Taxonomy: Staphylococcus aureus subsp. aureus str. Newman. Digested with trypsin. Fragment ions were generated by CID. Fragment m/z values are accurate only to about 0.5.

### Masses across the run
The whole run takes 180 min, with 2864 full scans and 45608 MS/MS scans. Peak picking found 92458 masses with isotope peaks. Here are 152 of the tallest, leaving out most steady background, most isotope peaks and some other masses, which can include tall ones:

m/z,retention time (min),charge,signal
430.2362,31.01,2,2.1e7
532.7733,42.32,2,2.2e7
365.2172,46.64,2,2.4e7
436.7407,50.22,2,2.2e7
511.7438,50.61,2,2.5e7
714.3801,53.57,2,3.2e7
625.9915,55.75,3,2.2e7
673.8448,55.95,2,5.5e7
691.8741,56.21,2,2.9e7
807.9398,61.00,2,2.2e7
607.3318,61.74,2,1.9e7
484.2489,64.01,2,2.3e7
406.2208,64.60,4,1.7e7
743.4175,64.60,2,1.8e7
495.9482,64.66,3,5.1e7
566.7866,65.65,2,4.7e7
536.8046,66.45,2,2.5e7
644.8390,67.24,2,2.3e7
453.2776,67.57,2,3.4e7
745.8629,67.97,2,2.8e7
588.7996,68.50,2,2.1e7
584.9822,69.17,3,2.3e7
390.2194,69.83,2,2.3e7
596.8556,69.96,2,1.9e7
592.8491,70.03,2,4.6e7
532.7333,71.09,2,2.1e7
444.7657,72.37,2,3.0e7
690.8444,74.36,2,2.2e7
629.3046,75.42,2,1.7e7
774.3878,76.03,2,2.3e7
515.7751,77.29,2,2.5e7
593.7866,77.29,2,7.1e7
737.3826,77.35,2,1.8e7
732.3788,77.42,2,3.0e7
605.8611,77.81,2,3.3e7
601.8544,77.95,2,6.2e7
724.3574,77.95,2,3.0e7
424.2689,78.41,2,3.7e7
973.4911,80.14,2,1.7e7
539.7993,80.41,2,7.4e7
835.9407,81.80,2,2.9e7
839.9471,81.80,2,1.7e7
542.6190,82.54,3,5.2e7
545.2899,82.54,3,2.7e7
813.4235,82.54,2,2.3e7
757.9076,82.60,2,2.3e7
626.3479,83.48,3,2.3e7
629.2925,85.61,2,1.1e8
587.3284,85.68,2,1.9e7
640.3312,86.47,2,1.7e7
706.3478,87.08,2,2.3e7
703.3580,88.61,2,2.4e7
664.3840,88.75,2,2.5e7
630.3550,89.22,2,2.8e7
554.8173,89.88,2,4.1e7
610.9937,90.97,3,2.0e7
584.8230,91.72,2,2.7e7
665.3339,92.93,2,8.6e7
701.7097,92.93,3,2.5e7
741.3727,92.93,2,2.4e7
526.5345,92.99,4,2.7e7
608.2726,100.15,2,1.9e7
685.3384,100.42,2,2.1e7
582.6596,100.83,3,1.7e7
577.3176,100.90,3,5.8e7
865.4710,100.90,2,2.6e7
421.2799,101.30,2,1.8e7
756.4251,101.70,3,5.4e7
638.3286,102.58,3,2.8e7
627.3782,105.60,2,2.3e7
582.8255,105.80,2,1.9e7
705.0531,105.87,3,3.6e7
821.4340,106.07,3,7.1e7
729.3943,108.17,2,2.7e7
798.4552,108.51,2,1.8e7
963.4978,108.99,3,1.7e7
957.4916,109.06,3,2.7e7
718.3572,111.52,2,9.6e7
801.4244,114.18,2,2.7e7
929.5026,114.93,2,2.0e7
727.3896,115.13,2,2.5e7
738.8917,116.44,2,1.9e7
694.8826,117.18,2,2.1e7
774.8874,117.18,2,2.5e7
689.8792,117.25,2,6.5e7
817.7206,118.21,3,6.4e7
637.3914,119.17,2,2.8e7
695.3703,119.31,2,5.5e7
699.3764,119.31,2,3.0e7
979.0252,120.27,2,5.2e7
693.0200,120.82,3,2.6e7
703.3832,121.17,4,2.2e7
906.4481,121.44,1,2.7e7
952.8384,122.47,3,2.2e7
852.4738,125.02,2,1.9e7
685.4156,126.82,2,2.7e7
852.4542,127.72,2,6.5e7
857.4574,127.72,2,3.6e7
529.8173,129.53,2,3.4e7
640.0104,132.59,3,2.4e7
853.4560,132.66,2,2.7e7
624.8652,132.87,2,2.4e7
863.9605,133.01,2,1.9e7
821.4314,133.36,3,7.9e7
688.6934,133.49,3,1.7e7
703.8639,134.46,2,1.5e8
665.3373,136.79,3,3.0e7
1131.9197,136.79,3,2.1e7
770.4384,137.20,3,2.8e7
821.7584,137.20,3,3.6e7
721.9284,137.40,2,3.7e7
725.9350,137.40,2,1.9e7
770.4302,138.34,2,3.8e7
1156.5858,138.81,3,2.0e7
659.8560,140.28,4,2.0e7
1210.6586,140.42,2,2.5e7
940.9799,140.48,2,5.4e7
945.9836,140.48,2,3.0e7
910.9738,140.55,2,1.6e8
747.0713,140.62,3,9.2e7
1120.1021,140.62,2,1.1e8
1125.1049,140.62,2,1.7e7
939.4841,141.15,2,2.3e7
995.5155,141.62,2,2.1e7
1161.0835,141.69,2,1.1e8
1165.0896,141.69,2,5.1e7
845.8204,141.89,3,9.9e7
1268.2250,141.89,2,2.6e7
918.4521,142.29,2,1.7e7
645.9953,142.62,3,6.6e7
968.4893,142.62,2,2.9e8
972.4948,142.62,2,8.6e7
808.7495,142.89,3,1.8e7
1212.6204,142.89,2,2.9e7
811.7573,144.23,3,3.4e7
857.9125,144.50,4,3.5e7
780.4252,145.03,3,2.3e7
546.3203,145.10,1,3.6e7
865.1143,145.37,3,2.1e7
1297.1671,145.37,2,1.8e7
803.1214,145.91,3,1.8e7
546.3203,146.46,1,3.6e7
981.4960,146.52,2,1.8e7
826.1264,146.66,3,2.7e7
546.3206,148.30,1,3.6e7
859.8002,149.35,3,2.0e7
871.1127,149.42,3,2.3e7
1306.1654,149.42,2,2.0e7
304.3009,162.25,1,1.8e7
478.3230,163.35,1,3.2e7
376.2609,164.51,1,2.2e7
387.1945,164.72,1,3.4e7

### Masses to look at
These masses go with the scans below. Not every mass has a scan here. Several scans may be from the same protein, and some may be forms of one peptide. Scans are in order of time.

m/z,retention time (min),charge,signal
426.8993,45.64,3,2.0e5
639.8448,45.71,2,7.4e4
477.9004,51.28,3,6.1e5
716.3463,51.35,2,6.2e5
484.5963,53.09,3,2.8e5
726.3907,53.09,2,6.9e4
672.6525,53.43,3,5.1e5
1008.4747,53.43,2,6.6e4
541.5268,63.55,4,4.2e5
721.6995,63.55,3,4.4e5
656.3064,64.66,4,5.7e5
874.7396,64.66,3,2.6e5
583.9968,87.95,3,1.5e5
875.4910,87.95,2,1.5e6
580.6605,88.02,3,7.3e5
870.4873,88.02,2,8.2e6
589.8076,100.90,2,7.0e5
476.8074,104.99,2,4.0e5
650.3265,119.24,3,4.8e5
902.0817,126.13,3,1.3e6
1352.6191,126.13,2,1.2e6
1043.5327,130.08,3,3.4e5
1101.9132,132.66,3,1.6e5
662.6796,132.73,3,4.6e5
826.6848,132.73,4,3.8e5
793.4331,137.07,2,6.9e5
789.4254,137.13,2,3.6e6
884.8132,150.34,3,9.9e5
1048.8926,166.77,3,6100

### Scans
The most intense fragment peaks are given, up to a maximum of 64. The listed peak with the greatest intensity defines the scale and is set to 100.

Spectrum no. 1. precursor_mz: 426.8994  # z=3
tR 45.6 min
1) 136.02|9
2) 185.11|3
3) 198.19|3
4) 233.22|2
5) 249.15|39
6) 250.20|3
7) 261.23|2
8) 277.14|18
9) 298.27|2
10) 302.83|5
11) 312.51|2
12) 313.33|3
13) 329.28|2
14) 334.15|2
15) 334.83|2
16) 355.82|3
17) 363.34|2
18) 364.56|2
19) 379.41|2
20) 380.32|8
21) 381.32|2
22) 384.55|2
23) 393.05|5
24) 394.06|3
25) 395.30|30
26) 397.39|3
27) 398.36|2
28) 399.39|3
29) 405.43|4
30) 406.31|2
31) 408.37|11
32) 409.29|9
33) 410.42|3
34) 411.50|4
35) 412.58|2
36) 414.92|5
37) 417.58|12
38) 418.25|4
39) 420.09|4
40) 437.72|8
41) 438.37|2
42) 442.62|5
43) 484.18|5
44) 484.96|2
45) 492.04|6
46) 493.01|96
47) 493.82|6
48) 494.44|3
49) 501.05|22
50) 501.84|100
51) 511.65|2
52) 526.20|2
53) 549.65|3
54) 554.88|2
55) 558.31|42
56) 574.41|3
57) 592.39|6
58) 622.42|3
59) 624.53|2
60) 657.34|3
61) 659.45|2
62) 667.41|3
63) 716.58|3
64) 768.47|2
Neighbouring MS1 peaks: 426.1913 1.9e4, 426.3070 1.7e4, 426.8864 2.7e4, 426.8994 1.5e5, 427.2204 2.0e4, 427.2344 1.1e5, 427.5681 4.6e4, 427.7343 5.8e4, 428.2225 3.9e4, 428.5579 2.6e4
Peak annotations: {"y1 +R[Label:13C(6)15N(4)]": 185.11, "y2 +I": 298.27, "y3 +P": 395.30, "y4 +V": 494.44, "y5 +Q": 622.42, "y6²⁺ +H": 380.32, "y7²⁺ +D": 437.72, "y8²⁺ +Q": 501.84, "y9²⁺ +L": 558.31, "b2 +YL": 277.14, "b5 +QDH": 657.34, "y8-H2O²⁺": 493.01, "a2": 249.15, "imm. Y": 136.02}
Assignment: YLQDHQVPIR[Label:13C(6)15N(4)]
Chance of being right: 99%
From: Aconitate hydratase A (acnA, P63433)

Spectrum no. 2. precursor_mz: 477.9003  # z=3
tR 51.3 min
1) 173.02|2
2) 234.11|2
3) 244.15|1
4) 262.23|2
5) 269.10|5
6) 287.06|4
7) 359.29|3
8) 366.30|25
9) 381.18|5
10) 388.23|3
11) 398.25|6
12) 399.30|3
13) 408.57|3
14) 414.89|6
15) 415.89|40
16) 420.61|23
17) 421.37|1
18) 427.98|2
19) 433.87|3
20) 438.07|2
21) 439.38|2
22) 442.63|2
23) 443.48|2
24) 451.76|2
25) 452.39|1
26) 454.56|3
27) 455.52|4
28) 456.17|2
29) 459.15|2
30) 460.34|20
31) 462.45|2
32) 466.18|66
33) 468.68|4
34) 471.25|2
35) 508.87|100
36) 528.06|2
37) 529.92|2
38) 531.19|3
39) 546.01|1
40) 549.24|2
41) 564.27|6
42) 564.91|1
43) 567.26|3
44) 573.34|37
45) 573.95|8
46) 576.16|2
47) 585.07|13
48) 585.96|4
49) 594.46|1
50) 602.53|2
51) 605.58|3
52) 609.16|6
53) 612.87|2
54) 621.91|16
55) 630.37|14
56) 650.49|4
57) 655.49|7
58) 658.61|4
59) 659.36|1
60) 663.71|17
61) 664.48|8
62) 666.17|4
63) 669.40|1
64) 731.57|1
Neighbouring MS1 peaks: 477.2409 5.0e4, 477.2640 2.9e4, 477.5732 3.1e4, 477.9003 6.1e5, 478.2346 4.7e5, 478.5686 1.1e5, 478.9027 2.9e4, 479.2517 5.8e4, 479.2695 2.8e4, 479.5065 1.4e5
Peak annotations: {"y3 +PSR": 359.29, "y6²⁺ +PFK": 366.30, "y7²⁺ +V": 415.89, "y9²⁺ +GE": 508.87, "y10²⁺ +E": 573.34, "y11²⁺ +N": 630.37, "y11³⁺": 420.61, "b3 +DGN": 287.06, "b3-H2O": 269.10}
Assignment: DGNEGEVPFKPSR
Chance of being right: 99%
From: Aconitate hydratase A (acnA, P63433)

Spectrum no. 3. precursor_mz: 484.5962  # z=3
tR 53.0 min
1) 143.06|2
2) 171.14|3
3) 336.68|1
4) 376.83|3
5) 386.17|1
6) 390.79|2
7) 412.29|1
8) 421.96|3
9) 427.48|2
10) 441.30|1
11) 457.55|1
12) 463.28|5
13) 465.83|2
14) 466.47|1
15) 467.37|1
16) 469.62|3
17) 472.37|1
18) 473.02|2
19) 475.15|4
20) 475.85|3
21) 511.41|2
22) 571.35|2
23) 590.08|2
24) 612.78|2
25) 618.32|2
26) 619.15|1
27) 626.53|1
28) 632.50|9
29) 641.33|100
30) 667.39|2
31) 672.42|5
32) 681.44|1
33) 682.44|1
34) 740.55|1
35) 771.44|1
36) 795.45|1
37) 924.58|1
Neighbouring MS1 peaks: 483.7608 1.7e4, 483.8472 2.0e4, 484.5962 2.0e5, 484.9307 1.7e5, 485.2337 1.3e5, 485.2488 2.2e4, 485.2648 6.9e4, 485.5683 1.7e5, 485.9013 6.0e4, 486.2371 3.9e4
Peak annotations: {"y5": 571.35, "y6 +T": 672.42, "y11²⁺": 641.33, "b2 +GI": 171.14, "y11-H2O²⁺": 632.50}
Assignment: GIPHLYVTNNSTK[Label:13C(6)15N(2)]
Chance of being right: 99%
From: Acid sugar phosphatase (nagD, Q99VE8)

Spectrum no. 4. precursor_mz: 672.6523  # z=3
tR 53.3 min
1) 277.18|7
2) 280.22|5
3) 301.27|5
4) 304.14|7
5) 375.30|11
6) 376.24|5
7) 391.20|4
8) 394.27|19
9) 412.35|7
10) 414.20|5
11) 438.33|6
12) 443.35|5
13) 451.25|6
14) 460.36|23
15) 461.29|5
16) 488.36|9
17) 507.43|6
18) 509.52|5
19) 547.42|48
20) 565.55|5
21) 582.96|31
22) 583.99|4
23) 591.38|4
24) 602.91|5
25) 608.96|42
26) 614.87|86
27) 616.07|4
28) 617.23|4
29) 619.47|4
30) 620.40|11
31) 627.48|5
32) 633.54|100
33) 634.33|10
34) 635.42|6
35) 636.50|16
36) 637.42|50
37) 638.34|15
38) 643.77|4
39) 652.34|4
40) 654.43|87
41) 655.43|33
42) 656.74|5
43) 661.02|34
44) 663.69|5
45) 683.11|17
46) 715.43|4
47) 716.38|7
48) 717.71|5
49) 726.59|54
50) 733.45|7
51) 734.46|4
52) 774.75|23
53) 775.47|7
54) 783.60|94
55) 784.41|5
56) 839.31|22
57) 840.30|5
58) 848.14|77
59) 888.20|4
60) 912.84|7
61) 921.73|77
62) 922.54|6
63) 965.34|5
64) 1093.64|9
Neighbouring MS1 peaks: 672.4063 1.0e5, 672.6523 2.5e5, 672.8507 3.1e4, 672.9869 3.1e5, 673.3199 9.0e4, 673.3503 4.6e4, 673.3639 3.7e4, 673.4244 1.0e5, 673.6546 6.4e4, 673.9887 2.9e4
Peak annotations: {"y3 +LDK": 375.30, "y11": 1093.64, "y11²⁺": 547.42, "y12²⁺ +A": 582.96, "y13²⁺ +T": 633.54, "y14²⁺ +V": 683.11, "y15²⁺ +S": 726.59, "y16²⁺ +N": 783.60, "y17²⁺ +E": 848.14, "y18²⁺ +F": 921.73, "y18³⁺": 614.87, "b4": 451.25, "b6 +NS": 652.34, "y4-H2O": 414.20, "b3-H2O": 304.14, "y16-H2O²⁺ or y16-NH3²⁺": 774.75, "y17-H2O²⁺ or y17-NH3²⁺": 839.31}
Assignment: SSFENSVTAPAGNQGHGLDK
Chance of being right: 99%
From: Aconitate hydratase A (acnA, P63433)

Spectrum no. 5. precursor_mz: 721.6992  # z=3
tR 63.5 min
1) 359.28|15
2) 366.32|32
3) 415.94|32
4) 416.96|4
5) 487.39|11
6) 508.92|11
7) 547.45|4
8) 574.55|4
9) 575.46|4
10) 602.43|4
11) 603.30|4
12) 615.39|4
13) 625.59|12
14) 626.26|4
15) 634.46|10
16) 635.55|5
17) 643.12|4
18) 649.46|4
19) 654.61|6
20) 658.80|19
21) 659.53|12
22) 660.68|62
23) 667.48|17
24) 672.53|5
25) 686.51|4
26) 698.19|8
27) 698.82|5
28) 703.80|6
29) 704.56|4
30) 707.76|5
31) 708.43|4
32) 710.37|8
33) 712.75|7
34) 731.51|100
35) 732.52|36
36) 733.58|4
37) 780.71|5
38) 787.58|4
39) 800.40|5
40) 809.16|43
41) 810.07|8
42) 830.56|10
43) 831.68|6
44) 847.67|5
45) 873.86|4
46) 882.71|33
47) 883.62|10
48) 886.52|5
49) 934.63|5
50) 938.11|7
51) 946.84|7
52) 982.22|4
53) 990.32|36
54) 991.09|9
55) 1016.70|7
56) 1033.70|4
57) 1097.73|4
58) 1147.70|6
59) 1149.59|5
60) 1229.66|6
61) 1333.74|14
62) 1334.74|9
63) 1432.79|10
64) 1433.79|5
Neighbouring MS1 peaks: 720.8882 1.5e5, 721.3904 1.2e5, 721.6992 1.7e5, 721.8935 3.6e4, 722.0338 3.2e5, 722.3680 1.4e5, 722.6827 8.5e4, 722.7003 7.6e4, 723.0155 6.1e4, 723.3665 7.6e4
Relative to scan 2, the neutral mass is about 731.40 Da heavier. Recurring here: that scan's y3, y6²⁺, y7²⁺ and y9²⁺.
Peak annotations: {"y3 +PSR": 359.28, "y4 +K": 487.39, "y5 +F": 634.46, "y6 +P": 731.51, "y6²⁺": 366.32, "y7 +V": 830.56, "y7²⁺": 415.94, "y9 +GE": 1016.70, "y9²⁺": 508.92, "y14²⁺": 780.71, "y15²⁺ +G": 809.16, "y16²⁺ +F": 882.71, "y18²⁺ +SQ": 990.32, "y18³⁺": 660.68, "y19³⁺ +L": 698.19, "b5": 547.45, "b11": 1147.70, "b11²⁺": 574.55, "b13 +GE": 1333.74, "b13²⁺": 667.48, "b14 +V": 1432.79, "b9-H2O": 886.52, "y5+i": 635.55, "y7+i": 831.68, "b13+i": 1334.74, "b14+i": 1433.79}
Assignment: ALSQFGKDGNEGEVPFKPSR
Chance of being right: 99%
From: Aconitate hydratase A (acnA, P63433)

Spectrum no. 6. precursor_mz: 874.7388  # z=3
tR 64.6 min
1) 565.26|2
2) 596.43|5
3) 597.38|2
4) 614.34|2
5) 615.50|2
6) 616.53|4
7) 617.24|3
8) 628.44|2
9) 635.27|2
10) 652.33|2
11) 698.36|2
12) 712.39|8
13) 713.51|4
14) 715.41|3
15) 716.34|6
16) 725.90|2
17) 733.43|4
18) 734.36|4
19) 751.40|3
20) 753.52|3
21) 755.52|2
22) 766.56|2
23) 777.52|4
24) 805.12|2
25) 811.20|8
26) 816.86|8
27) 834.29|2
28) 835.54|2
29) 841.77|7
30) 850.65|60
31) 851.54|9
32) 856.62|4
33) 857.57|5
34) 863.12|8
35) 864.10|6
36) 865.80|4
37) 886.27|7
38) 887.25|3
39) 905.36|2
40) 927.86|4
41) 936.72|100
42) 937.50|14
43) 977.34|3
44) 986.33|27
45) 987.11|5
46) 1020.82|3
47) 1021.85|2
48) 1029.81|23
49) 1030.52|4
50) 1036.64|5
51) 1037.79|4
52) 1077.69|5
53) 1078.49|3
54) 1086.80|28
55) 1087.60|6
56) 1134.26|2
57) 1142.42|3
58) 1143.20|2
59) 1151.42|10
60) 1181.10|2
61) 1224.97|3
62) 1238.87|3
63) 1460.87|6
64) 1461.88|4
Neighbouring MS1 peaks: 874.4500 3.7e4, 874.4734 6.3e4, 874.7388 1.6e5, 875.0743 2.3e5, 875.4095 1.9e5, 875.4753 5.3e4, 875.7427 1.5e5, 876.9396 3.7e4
Against scan 4, the neutral mass is about 606.26 Da heavier. Shifted by that mass, divided by the ion's charge: that scan's y11²⁺ to 850.65 (y16²⁺ here), y13²⁺ to 936.72 (y18²⁺ here), y14²⁺ to 986.33 (y19²⁺ here), y15²⁺ to 1029.81 (y20²⁺ here), y16²⁺ to 1086.80 (y21²⁺ here).
Peak annotations: {"y6": 753.52, "y14²⁺": 766.56, "y16²⁺ +PA": 850.65, "y18²⁺ +TA": 936.72, "y19²⁺ +V": 986.33, "y20²⁺ +S": 1029.81, "y21²⁺ +N": 1086.80, "y22²⁺ +E": 1151.42, "b5": 565.26, "b7 +SV": 751.40, "b7-NH3": 734.36, "y23-NH3³⁺ or y23-H2O³⁺": 811.20}
Assignment: SSFENSVTAPAGNQGHGLDKSEFDK
Chance of being right: 99%
From: Aconitate hydratase A (acnA, P63433)

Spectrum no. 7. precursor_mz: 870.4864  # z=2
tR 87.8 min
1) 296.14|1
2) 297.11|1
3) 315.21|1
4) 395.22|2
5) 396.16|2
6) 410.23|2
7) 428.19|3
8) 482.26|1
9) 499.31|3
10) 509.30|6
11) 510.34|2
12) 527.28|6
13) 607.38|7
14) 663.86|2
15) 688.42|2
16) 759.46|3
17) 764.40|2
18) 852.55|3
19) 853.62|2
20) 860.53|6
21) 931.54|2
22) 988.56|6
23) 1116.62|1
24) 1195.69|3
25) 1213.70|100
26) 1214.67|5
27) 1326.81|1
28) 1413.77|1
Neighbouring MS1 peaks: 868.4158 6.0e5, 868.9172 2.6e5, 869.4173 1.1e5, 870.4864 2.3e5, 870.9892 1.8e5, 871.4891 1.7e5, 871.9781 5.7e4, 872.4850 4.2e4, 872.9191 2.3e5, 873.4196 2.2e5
Peak annotations: {"y6": 688.42, "y7 +A": 759.46, "y8 +T": 860.53, "y10 +GA": 988.56, "y12 +PQ": 1213.70, "b5": 527.28, "y12-H2O": 1195.69, "b5-H2O": 509.30, "b6-NH3": 607.38, "a5": 499.31, "a9": 852.55, "y12+i": 1214.67}
Assignment: LVNSLPQGATATDLALR
Chance of being right: 99%
From: Aconitate hydratase A (acnA, P63433)

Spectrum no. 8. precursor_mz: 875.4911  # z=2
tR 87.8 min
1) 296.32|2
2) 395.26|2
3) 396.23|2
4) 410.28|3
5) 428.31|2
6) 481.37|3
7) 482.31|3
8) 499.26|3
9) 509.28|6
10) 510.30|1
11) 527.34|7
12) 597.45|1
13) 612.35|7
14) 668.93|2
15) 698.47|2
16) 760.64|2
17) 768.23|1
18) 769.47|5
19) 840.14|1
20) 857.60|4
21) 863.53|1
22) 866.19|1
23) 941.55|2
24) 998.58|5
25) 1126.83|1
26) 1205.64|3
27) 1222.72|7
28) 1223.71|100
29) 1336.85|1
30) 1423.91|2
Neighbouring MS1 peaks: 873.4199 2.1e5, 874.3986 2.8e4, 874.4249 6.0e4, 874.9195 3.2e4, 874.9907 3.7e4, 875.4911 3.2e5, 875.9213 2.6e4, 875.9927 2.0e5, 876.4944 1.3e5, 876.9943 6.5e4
Compared with scan 7, the neutral mass is about 10.01 Da heavier. The peaks in common include scan 7's b5. Shifted by that mass: that scan's y6 to 698.47, y7 to 769.47, y10 to 998.58, y12 to 1223.71.
Peak annotations: {"y4": 482.31, "y5 +D": 597.45, "y6 +T": 698.47, "y7 +A": 769.47, "y10 +GAT": 998.58, "y12 +PQ": 1223.71, "y12²⁺": 612.35, "y13²⁺ +L": 668.93, "y14 +S": 1423.91, "b5": 527.34, "y12-H2O": 1205.64, "b5-H2O": 509.28, "b9-NH3": 863.53, "a5": 499.26}
Assignment: LVNSLPQGATATDLALR[Label:13C(6)15N(4)]
Chance of being right: 99%
From: Aconitate hydratase A (acnA, P63433)

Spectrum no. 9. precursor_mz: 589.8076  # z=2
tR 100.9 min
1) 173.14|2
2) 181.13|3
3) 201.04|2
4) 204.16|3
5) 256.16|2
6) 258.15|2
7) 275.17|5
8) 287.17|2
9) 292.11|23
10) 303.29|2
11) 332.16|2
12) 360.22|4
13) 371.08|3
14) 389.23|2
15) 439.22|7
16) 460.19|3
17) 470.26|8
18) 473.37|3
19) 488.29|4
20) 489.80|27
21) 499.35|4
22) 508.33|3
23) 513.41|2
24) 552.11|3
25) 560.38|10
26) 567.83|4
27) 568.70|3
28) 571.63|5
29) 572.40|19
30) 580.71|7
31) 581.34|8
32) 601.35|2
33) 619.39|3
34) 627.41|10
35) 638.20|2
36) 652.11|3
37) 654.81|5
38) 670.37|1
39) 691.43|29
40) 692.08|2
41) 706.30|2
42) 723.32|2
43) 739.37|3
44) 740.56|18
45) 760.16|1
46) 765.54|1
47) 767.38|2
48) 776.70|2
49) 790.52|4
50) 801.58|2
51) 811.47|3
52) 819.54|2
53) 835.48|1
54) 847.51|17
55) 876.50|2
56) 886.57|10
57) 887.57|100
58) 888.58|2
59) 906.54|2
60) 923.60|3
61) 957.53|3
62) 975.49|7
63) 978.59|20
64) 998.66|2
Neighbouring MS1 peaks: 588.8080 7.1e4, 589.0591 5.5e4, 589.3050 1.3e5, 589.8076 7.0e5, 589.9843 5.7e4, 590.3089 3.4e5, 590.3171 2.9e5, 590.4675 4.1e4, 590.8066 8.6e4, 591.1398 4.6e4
Peak annotations: {"y5": 627.41, "y6 +L": 740.56, "y7 +F": 887.57, "y8²⁺ +Q": 508.33, "b2 +YQ": 292.11, "b3 +F": 439.22, "b7": 923.60, "y8-NH3": 998.66, "b2-NH3": 275.17, "y7+i": 888.58}
Assignment: YQFLNWATK[Label:13C(6)15N(2)]
Chance of being right: 99%
From: Aconitate hydratase A (acnA, P63433)

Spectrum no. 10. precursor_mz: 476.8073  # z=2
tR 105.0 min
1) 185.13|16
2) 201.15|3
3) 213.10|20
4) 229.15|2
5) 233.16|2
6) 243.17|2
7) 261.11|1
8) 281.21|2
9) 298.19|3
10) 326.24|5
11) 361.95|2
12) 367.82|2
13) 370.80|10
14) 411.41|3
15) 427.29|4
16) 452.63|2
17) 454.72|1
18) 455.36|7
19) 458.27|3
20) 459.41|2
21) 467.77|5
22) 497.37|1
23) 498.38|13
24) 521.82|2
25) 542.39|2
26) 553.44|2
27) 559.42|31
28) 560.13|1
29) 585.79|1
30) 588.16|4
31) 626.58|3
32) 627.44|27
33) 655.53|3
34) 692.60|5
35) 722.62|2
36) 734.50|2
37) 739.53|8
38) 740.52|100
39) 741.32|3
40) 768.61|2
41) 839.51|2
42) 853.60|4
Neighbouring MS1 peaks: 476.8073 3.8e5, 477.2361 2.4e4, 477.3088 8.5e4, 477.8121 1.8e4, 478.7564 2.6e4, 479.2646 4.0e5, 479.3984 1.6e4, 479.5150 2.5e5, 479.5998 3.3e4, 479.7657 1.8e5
Peak annotations: {"y3 +LLR[Label:13C(6)15N(4)]": 411.41, "y4 +S": 498.38, "y5 +E": 627.44, "y6 +L": 740.52, "y6²⁺": 370.80, "y7 +L": 853.60, "b2 +VL": 213.10, "b3 +L": 326.24, "b4 +E": 455.36, "b5 +S": 542.39, "b6 +L": 655.53, "b7 +L": 768.61, "y2-NH3": 281.21, "y6-H2O": 722.62, "y1 or a2": 185.13}
Assignment: VLLESLLR[Label:13C(6)15N(4)]
Chance of being right: 99%
From: Aconitate hydratase A (acnA, P63433)

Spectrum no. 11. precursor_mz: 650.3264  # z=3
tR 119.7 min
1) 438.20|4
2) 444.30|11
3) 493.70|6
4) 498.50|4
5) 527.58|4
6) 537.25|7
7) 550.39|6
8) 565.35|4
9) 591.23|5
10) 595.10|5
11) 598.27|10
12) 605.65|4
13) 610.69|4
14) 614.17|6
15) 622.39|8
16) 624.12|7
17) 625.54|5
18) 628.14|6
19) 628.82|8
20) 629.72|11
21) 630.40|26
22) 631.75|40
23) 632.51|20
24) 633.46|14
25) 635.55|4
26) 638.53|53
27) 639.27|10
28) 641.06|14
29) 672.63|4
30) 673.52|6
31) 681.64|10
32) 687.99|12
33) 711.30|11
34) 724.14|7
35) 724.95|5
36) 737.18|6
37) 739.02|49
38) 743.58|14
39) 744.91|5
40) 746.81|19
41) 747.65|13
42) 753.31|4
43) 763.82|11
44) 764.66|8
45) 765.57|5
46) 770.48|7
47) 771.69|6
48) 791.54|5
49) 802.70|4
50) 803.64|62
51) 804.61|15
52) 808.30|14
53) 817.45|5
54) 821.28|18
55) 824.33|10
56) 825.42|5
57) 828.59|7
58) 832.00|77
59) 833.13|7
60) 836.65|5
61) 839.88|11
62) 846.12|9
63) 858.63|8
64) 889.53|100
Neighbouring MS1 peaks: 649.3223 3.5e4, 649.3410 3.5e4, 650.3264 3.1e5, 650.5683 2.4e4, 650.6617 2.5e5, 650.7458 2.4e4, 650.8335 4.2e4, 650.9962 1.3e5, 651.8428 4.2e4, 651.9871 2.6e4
Peak annotations: {"y4": 444.30, "y5 +W": 630.40, "y6 +I": 743.58, "y7 +D": 858.63, "y11²⁺": 681.64, "y12²⁺ +D": 739.02, "y13²⁺ +E": 803.64, "y14²⁺ +G": 832.00, "y15²⁺ +D": 889.53, "y10²⁺ or y16³⁺": 631.75}
Assignment: GNDGEDVYLKDIWPSIK
Chance of being right: 99%
From: Aconitate hydratase A (acnA, P63433)

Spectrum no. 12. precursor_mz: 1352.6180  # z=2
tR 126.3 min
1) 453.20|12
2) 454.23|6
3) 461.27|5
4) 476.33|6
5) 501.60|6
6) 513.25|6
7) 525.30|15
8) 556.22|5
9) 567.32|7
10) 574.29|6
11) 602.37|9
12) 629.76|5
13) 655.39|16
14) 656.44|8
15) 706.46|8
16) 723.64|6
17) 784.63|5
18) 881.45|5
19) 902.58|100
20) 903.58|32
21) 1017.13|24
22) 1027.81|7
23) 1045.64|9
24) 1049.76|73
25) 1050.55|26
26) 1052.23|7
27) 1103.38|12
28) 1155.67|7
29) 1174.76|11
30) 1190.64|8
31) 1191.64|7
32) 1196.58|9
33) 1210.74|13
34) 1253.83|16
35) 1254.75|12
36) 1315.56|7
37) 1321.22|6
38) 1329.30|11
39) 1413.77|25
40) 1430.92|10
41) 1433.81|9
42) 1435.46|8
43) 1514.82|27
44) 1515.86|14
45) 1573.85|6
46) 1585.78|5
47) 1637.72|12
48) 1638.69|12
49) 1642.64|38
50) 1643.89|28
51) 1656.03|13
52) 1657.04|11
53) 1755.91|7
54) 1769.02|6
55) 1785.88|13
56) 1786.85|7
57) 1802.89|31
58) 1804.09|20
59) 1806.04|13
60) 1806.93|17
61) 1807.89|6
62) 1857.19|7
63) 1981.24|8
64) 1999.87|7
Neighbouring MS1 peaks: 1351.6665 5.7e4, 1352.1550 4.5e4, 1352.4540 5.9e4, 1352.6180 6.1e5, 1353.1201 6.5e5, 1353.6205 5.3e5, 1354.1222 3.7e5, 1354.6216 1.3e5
Peak annotations: {"y4": 476.33, "y6 +DD": 706.46, "y8 +PV": 902.58, "y9 +F": 1049.76, "y10 +F": 1196.58, "y11 +G": 1253.83, "y12 +C[Carbamidomethyl]": 1413.77, "y13 +T": 1514.82, "y14 +A": 1585.78, "y15 +G": 1642.64, "y16 +Y": 1806.04, "y19²⁺ +APE": 1052.23, "y21²⁺ +NM": 1174.76, "b6": 602.37, "b12": 1190.64, "b16": 1656.03, "b17 +F": 1802.89, "y14-H2O²⁺": 784.63, "b5-H2O": 453.20, "b7-H2O": 655.39, "b9-H2O": 881.45, "b10-NH3": 1045.64, "b14-H2O": 1433.81, "b16-H2O": 1637.72, "b17-NH3": 1785.88, "y8+i": 903.58, "b12+i": 1191.64, "y11+i": 1254.75, "y13+i": 1515.86, "b16-H2O+i": 1638.69, "b16+i": 1657.04, "b17-NH3+i": 1786.85}
Assignment: ATIANMAPEYGATC[Carbamidomethyl]GFFPVDDESLK
Chance of being right: 99%
From: Aconitate hydratase A (acnA, P63433)

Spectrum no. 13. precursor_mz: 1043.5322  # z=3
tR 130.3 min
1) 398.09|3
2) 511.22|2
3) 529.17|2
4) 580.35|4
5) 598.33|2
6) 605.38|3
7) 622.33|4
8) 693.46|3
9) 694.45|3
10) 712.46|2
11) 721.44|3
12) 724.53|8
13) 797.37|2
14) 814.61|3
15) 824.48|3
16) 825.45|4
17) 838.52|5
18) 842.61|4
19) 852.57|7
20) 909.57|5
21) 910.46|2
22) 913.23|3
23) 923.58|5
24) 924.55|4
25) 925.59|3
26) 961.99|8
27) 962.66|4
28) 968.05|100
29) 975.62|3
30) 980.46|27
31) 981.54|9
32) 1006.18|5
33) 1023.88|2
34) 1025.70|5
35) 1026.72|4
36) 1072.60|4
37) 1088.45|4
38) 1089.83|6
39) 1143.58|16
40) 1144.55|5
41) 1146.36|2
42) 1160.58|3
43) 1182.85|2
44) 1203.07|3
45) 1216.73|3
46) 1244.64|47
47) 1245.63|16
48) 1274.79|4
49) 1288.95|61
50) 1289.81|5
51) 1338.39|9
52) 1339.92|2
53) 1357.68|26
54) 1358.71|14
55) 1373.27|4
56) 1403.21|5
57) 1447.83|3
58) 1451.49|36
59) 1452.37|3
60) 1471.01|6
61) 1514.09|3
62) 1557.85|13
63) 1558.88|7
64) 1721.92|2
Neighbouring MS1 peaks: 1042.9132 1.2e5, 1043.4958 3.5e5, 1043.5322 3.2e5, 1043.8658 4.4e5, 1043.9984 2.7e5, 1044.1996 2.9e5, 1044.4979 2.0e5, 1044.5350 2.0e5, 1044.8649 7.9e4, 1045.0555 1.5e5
Peak annotations: {"y6": 724.53, "y7 +N": 838.52, "y8 +A": 909.57, "y9 +Y": 1072.60, "y11 +DS": 1274.79, "y16²⁺": 913.23, "y23²⁺": 1288.95, "y24²⁺ +V": 1338.39, "y26²⁺ +PE": 1451.49, "y26³⁺": 968.05, "b15²⁺": 814.61, "b21²⁺": 1146.36, "y8+i": 910.46}
Assignment: INPEVPVDLVIDHSVQVDSYANPEALER[Label:13C(6)15N(4)]
Chance of being right: 99%
From: Aconitate hydratase A (acnA, P63433)

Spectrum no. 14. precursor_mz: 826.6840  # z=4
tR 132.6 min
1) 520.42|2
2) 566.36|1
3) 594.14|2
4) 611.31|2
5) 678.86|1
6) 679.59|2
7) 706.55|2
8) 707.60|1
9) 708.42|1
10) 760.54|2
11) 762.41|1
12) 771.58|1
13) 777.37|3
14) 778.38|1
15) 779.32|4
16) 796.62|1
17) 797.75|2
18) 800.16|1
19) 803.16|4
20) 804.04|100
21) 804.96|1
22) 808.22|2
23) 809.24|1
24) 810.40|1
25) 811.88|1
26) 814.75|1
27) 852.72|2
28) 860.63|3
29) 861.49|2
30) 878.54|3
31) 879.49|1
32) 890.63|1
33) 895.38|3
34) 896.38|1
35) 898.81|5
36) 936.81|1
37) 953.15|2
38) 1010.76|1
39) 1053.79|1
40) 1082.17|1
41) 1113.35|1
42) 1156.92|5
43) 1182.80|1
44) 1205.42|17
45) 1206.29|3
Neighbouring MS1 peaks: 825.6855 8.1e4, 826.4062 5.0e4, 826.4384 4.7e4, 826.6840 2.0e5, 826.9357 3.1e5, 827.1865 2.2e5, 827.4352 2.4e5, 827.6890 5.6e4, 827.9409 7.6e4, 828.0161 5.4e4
Peak annotations: {"y7": 777.37, "y21²⁺": 1156.92, "y22²⁺ +P": 1205.42, "y22³⁺": 804.04, "y24³⁺ +AV": 860.63, "b5": 611.31, "b8 +NAV": 895.38, "b7-NH3": 779.32, "y7+i": 778.38, "b8+i": 896.38}
Assignment: AFDNYNAVPPATGIVHQVNLEYLASVVHVR[Label:13C(6)15N(4)]
Chance of being right: 90%
From: Aconitate hydratase A (acnA, P63433)

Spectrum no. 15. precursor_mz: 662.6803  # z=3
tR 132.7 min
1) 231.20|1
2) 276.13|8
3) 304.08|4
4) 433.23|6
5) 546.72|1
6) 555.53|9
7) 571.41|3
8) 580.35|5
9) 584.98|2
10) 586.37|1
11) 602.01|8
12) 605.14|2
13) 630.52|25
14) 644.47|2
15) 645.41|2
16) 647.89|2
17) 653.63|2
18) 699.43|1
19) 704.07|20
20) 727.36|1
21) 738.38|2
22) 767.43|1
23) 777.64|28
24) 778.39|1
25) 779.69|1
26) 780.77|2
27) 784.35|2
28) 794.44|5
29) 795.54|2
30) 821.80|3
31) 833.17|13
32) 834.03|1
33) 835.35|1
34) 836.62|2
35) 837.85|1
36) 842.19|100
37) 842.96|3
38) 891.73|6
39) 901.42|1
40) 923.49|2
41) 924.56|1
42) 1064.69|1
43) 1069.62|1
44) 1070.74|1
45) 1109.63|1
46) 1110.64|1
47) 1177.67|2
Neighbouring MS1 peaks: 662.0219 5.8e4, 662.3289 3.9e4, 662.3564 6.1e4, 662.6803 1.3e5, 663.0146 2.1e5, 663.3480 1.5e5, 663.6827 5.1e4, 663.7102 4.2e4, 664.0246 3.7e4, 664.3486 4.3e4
Peak annotations: {"y5": 571.41, "y11²⁺": 602.01, "y12²⁺ +G": 630.52, "y13²⁺ +F": 704.07, "y14²⁺ +F": 777.64, "y15²⁺ +E": 842.19, "y16²⁺ +V": 891.73, "b2 +[Carbamidomethyl]-FV": 304.08, "b3 +E": 433.23, "b4 +F": 580.35, "b6 +FG": 784.35, "y15-H2O²⁺": 833.17, "a2": 276.13}
Assignment: [Carbamidomethyl]-FVEFFGPGVQHLPLADR
Chance of being right: 85%
From: Aconitate hydratase A (acnA, P63433)

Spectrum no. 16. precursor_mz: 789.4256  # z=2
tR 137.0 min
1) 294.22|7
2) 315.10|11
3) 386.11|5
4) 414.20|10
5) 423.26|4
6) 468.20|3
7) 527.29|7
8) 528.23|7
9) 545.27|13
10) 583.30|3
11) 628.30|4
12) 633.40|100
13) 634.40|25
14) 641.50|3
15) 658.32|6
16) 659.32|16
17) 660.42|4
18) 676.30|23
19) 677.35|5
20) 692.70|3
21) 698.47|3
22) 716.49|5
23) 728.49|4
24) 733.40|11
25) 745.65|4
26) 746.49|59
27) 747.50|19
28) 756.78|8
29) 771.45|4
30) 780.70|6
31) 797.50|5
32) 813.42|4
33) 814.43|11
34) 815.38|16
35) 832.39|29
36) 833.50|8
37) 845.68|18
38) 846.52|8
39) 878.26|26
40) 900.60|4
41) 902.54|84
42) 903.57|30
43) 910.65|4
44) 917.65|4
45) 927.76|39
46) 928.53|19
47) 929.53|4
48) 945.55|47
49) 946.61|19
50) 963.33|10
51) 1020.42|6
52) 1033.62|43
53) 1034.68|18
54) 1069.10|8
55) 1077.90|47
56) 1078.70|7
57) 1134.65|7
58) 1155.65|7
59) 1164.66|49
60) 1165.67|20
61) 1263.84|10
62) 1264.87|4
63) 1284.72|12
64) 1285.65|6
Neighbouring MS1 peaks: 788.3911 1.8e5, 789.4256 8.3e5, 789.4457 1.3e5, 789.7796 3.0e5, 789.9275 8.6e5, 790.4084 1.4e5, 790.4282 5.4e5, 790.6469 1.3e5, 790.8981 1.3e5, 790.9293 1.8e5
Peak annotations: {"y2 +FK": 294.22, "y3 +E": 423.26, "y5 +PL": 633.40, "y6 +L": 746.49, "y7 +V": 845.68, "y8 +G": 902.54, "y9 +M": 1033.62, "y10 +M": 1164.66, "y11 +V": 1263.84, "b3 +SNL": 315.10, "b4 +V": 414.20, "b5 +M": 545.27, "b6 +M": 676.30, "b7 +G": 733.40, "b8 +V": 832.39, "b9 +L": 945.55, "b11 +PL": 1155.65, "b12 +E": 1284.72, "y6-H2O": 728.49, "b5-H2O": 527.29, "b5-NH3": 528.23, "b6-H2O": 658.32, "b6-NH3": 659.32, "b8-H2O": 814.43, "b8-NH3": 815.38, "y5+i": 634.40, "b6-NH3+i": 660.42, "b6+i": 677.35, "y6+i": 747.50, "b8+i": 833.50, "y7+i": 846.52, "y8+i": 903.57, "b9+i": 946.61, "y9+i": 1034.68, "y10+i": 1165.67, "y11+i": 1264.87, "b12+i": 1285.65}
Assignment: SNLVMMGVLPLEFK
Chance of being right: 99%
From: Aconitate hydratase A (acnA, P63433)

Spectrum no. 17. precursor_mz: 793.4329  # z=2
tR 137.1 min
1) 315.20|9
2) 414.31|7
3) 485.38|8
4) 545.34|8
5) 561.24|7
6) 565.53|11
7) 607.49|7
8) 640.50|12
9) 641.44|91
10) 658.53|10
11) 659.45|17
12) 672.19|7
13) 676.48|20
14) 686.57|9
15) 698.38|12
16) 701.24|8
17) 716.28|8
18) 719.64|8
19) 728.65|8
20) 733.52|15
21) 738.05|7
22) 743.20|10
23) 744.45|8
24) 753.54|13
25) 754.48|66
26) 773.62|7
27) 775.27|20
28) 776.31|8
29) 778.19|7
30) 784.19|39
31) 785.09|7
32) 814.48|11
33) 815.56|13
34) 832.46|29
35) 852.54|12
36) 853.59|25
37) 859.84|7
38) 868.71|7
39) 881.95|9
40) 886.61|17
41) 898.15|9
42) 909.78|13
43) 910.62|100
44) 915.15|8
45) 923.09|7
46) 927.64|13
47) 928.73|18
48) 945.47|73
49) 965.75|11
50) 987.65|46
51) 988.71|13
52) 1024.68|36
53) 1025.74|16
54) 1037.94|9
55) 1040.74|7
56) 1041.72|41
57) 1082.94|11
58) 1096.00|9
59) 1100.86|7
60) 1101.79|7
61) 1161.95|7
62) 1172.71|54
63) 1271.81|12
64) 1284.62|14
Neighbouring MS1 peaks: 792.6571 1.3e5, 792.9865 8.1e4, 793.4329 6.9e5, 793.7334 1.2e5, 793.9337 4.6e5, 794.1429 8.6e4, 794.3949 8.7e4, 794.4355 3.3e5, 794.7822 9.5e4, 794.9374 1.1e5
Against scan 16, the neutral mass is about 8.01 Da heavier. Recurring here: that scan's b3, b5, b6, b7, b8, b9 and b12. Shifted by that mass: scan 16's y5 to 641.44, y6 to 754.48, y7 to 853.59, y8 to 910.62, y9 to 1041.72.
Peak annotations: {"y5": 641.44, "y6 +L": 754.48, "y7 +V": 853.59, "y8 +G": 910.62, "y9 +M": 1041.72, "y10 +M": 1172.71, "y11 +V": 1271.81, "b3 +SNL": 315.20, "b5 +VM": 545.34, "b6 +M": 676.48, "b7 +G": 733.52, "b8 +V": 832.46, "b9 +L": 945.47, "b12 +PLE": 1284.62, "b6-NH3": 659.45, "b7-NH3": 716.28, "b8-H2O": 814.48, "b10-H2O or y9-NH3": 1024.68, "precursor-H2O²⁺": 784.19}
Assignment: SNLVMMGVLPLEFK[Label:13C(6)15N(2)]
Chance of being right: 99%
From: Aconitate hydratase A (acnA, P63433)

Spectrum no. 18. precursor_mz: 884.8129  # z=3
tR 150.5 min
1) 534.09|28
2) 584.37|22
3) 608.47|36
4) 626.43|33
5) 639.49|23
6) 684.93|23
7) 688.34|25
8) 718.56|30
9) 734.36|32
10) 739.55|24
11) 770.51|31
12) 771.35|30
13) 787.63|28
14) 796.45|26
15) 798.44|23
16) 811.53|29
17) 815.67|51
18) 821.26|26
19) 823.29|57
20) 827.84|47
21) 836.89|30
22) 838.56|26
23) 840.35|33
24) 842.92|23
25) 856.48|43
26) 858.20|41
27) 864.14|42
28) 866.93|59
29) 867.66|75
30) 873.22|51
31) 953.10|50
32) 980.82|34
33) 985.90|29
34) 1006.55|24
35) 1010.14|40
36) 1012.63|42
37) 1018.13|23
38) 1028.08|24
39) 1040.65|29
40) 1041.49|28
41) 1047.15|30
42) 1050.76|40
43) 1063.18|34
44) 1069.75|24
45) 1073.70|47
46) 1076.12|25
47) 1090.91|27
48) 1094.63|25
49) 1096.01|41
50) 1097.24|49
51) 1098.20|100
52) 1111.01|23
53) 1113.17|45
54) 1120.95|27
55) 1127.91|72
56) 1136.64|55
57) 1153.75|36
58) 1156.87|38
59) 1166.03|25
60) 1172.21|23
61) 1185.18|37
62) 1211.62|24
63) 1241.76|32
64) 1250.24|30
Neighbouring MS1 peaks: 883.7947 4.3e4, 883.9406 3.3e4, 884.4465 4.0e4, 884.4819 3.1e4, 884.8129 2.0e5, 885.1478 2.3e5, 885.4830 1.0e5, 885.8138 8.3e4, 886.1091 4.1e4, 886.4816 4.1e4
Peak annotations: none
Assignment: not identified

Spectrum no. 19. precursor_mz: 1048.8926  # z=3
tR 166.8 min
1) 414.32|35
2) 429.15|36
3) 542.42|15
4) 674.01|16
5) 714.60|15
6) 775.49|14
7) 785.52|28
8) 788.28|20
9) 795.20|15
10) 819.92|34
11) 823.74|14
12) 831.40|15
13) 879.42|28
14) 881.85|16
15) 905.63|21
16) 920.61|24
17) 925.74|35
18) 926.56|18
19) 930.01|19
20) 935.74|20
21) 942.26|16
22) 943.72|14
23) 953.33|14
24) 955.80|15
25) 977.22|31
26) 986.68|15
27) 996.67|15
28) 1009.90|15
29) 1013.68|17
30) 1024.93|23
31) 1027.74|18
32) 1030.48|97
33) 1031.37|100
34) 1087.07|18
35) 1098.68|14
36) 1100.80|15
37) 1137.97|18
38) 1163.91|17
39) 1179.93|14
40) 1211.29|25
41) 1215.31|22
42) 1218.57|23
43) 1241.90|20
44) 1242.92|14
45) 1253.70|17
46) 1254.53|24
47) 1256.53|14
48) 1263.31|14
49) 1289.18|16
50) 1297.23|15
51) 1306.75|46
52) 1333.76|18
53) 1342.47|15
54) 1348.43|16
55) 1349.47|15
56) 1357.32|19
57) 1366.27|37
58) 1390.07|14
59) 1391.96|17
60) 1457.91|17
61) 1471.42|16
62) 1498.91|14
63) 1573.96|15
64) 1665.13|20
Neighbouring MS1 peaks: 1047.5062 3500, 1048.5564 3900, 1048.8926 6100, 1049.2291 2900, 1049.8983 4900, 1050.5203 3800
Peak annotations: {"y4": 414.32, "y9": 1013.68, "y11 +DI": 1241.90, "y14 +GTV": 1498.91, "y24²⁺": 1263.31, "y25²⁺ +S": 1306.75, "y26²⁺ +A": 1342.47, "b13": 1391.96, "b26²⁺": 1366.27, "y9-NH3": 996.67, "b19-H2O²⁺": 943.72, "b26-H2O²⁺": 1357.32, "y7 or y15²⁺": 785.52, "b28²⁺ or y28-H2O²⁺": 1471.42, "y11+i": 1242.92}
Assignment: ANYLASPQ[Deamidated]LVVAYALAGTVDIDLQNEPIGK
Chance of being right: 50%
Could also be: AN[Deamidated]YLASPQLVVAYALAGTVDIDLQNEPIGK (confidence 10%); ANYLASPQLVVAYALAGTVDIDLQNEPIGK picked at isotope +1 (confidence 10%)
From: Aconitate hydratase A (acnA, P63433), if the peptide is right

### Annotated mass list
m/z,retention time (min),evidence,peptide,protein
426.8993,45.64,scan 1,YLQDHQVPIR[Label:13C(6)15N(4)],acnA
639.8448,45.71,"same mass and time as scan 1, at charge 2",YLQDHQVPIR[Label:13C(6)15N(4)],acnA
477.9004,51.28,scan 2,DGNEGEVPFKPSR,acnA
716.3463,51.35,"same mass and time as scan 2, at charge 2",DGNEGEVPFKPSR,acnA
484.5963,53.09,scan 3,GIPHLYVTNNSTK[Label:13C(6)15N(2)],nagD
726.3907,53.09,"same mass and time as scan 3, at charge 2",GIPHLYVTNNSTK[Label:13C(6)15N(2)],nagD
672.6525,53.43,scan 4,SSFENSVTAPAGNQGHGLDK,acnA
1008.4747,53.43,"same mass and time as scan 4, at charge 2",SSFENSVTAPAGNQGHGLDK,acnA
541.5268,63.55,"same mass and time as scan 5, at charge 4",ALSQFGKDGNEGEVPFKPSR,acnA
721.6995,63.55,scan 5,ALSQFGKDGNEGEVPFKPSR,acnA
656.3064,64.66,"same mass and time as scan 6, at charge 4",SSFENSVTAPAGNQGHGLDKSEFDK,acnA
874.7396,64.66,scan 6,SSFENSVTAPAGNQGHGLDKSEFDK,acnA
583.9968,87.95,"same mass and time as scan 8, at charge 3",LVNSLPQGATATDLALR[Label:13C(6)15N(4)],acnA
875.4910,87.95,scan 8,LVNSLPQGATATDLALR[Label:13C(6)15N(4)],acnA
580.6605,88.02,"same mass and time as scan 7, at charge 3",LVNSLPQGATATDLALR,acnA
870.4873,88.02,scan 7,LVNSLPQGATATDLALR,acnA
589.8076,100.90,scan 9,YQFLNWATK[Label:13C(6)15N(2)],acnA
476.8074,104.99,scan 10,VLLESLLR[Label:13C(6)15N(4)],acnA
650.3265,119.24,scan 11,GNDGEDVYLKDIWPSIK,acnA
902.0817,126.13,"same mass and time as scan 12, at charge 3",ATIANMAPEYGATC[Carbamidomethyl]GFFPVDDESLK,acnA
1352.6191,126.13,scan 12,ATIANMAPEYGATC[Carbamidomethyl]GFFPVDDESLK,acnA
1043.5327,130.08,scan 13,INPEVPVDLVIDHSVQVDSYANPEALER[Label:13C(6)15N(4)],acnA
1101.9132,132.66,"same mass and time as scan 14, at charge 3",AFDNYNAVPPATGIVHQVNLEYLASVVHVR[Label:13C(6)15N(4)],acnA
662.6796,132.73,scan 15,[Carbamidomethyl]-FVEFFGPGVQHLPLADR,acnA
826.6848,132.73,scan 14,AFDNYNAVPPATGIVHQVNLEYLASVVHVR[Label:13C(6)15N(4)],acnA
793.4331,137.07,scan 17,SNLVMMGVLPLEFK[Label:13C(6)15N(2)],acnA
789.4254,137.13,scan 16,SNLVMMGVLPLEFK,acnA
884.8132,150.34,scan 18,no label,-
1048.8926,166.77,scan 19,ANYLASPQ[Deamidated]LVVAYALAGTVDIDLQNEPIGK (only a guess),"acnA, if the peptide is right"

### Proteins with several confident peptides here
- Scans 1, 2, 4, 5, 6, 7, 8, 9, 10, 11, 12, 13, 14, 15, 16 and 17: 14 peptides of Aconitate hydratase A (acnA, P63433). These scans cover residues 45-52, 66-85, 117-144, 157-195, 254-270, 284-325, 392-416, 584-600, 701-710 and 813-826 of its 901 residues. Scan 19 may belong here too.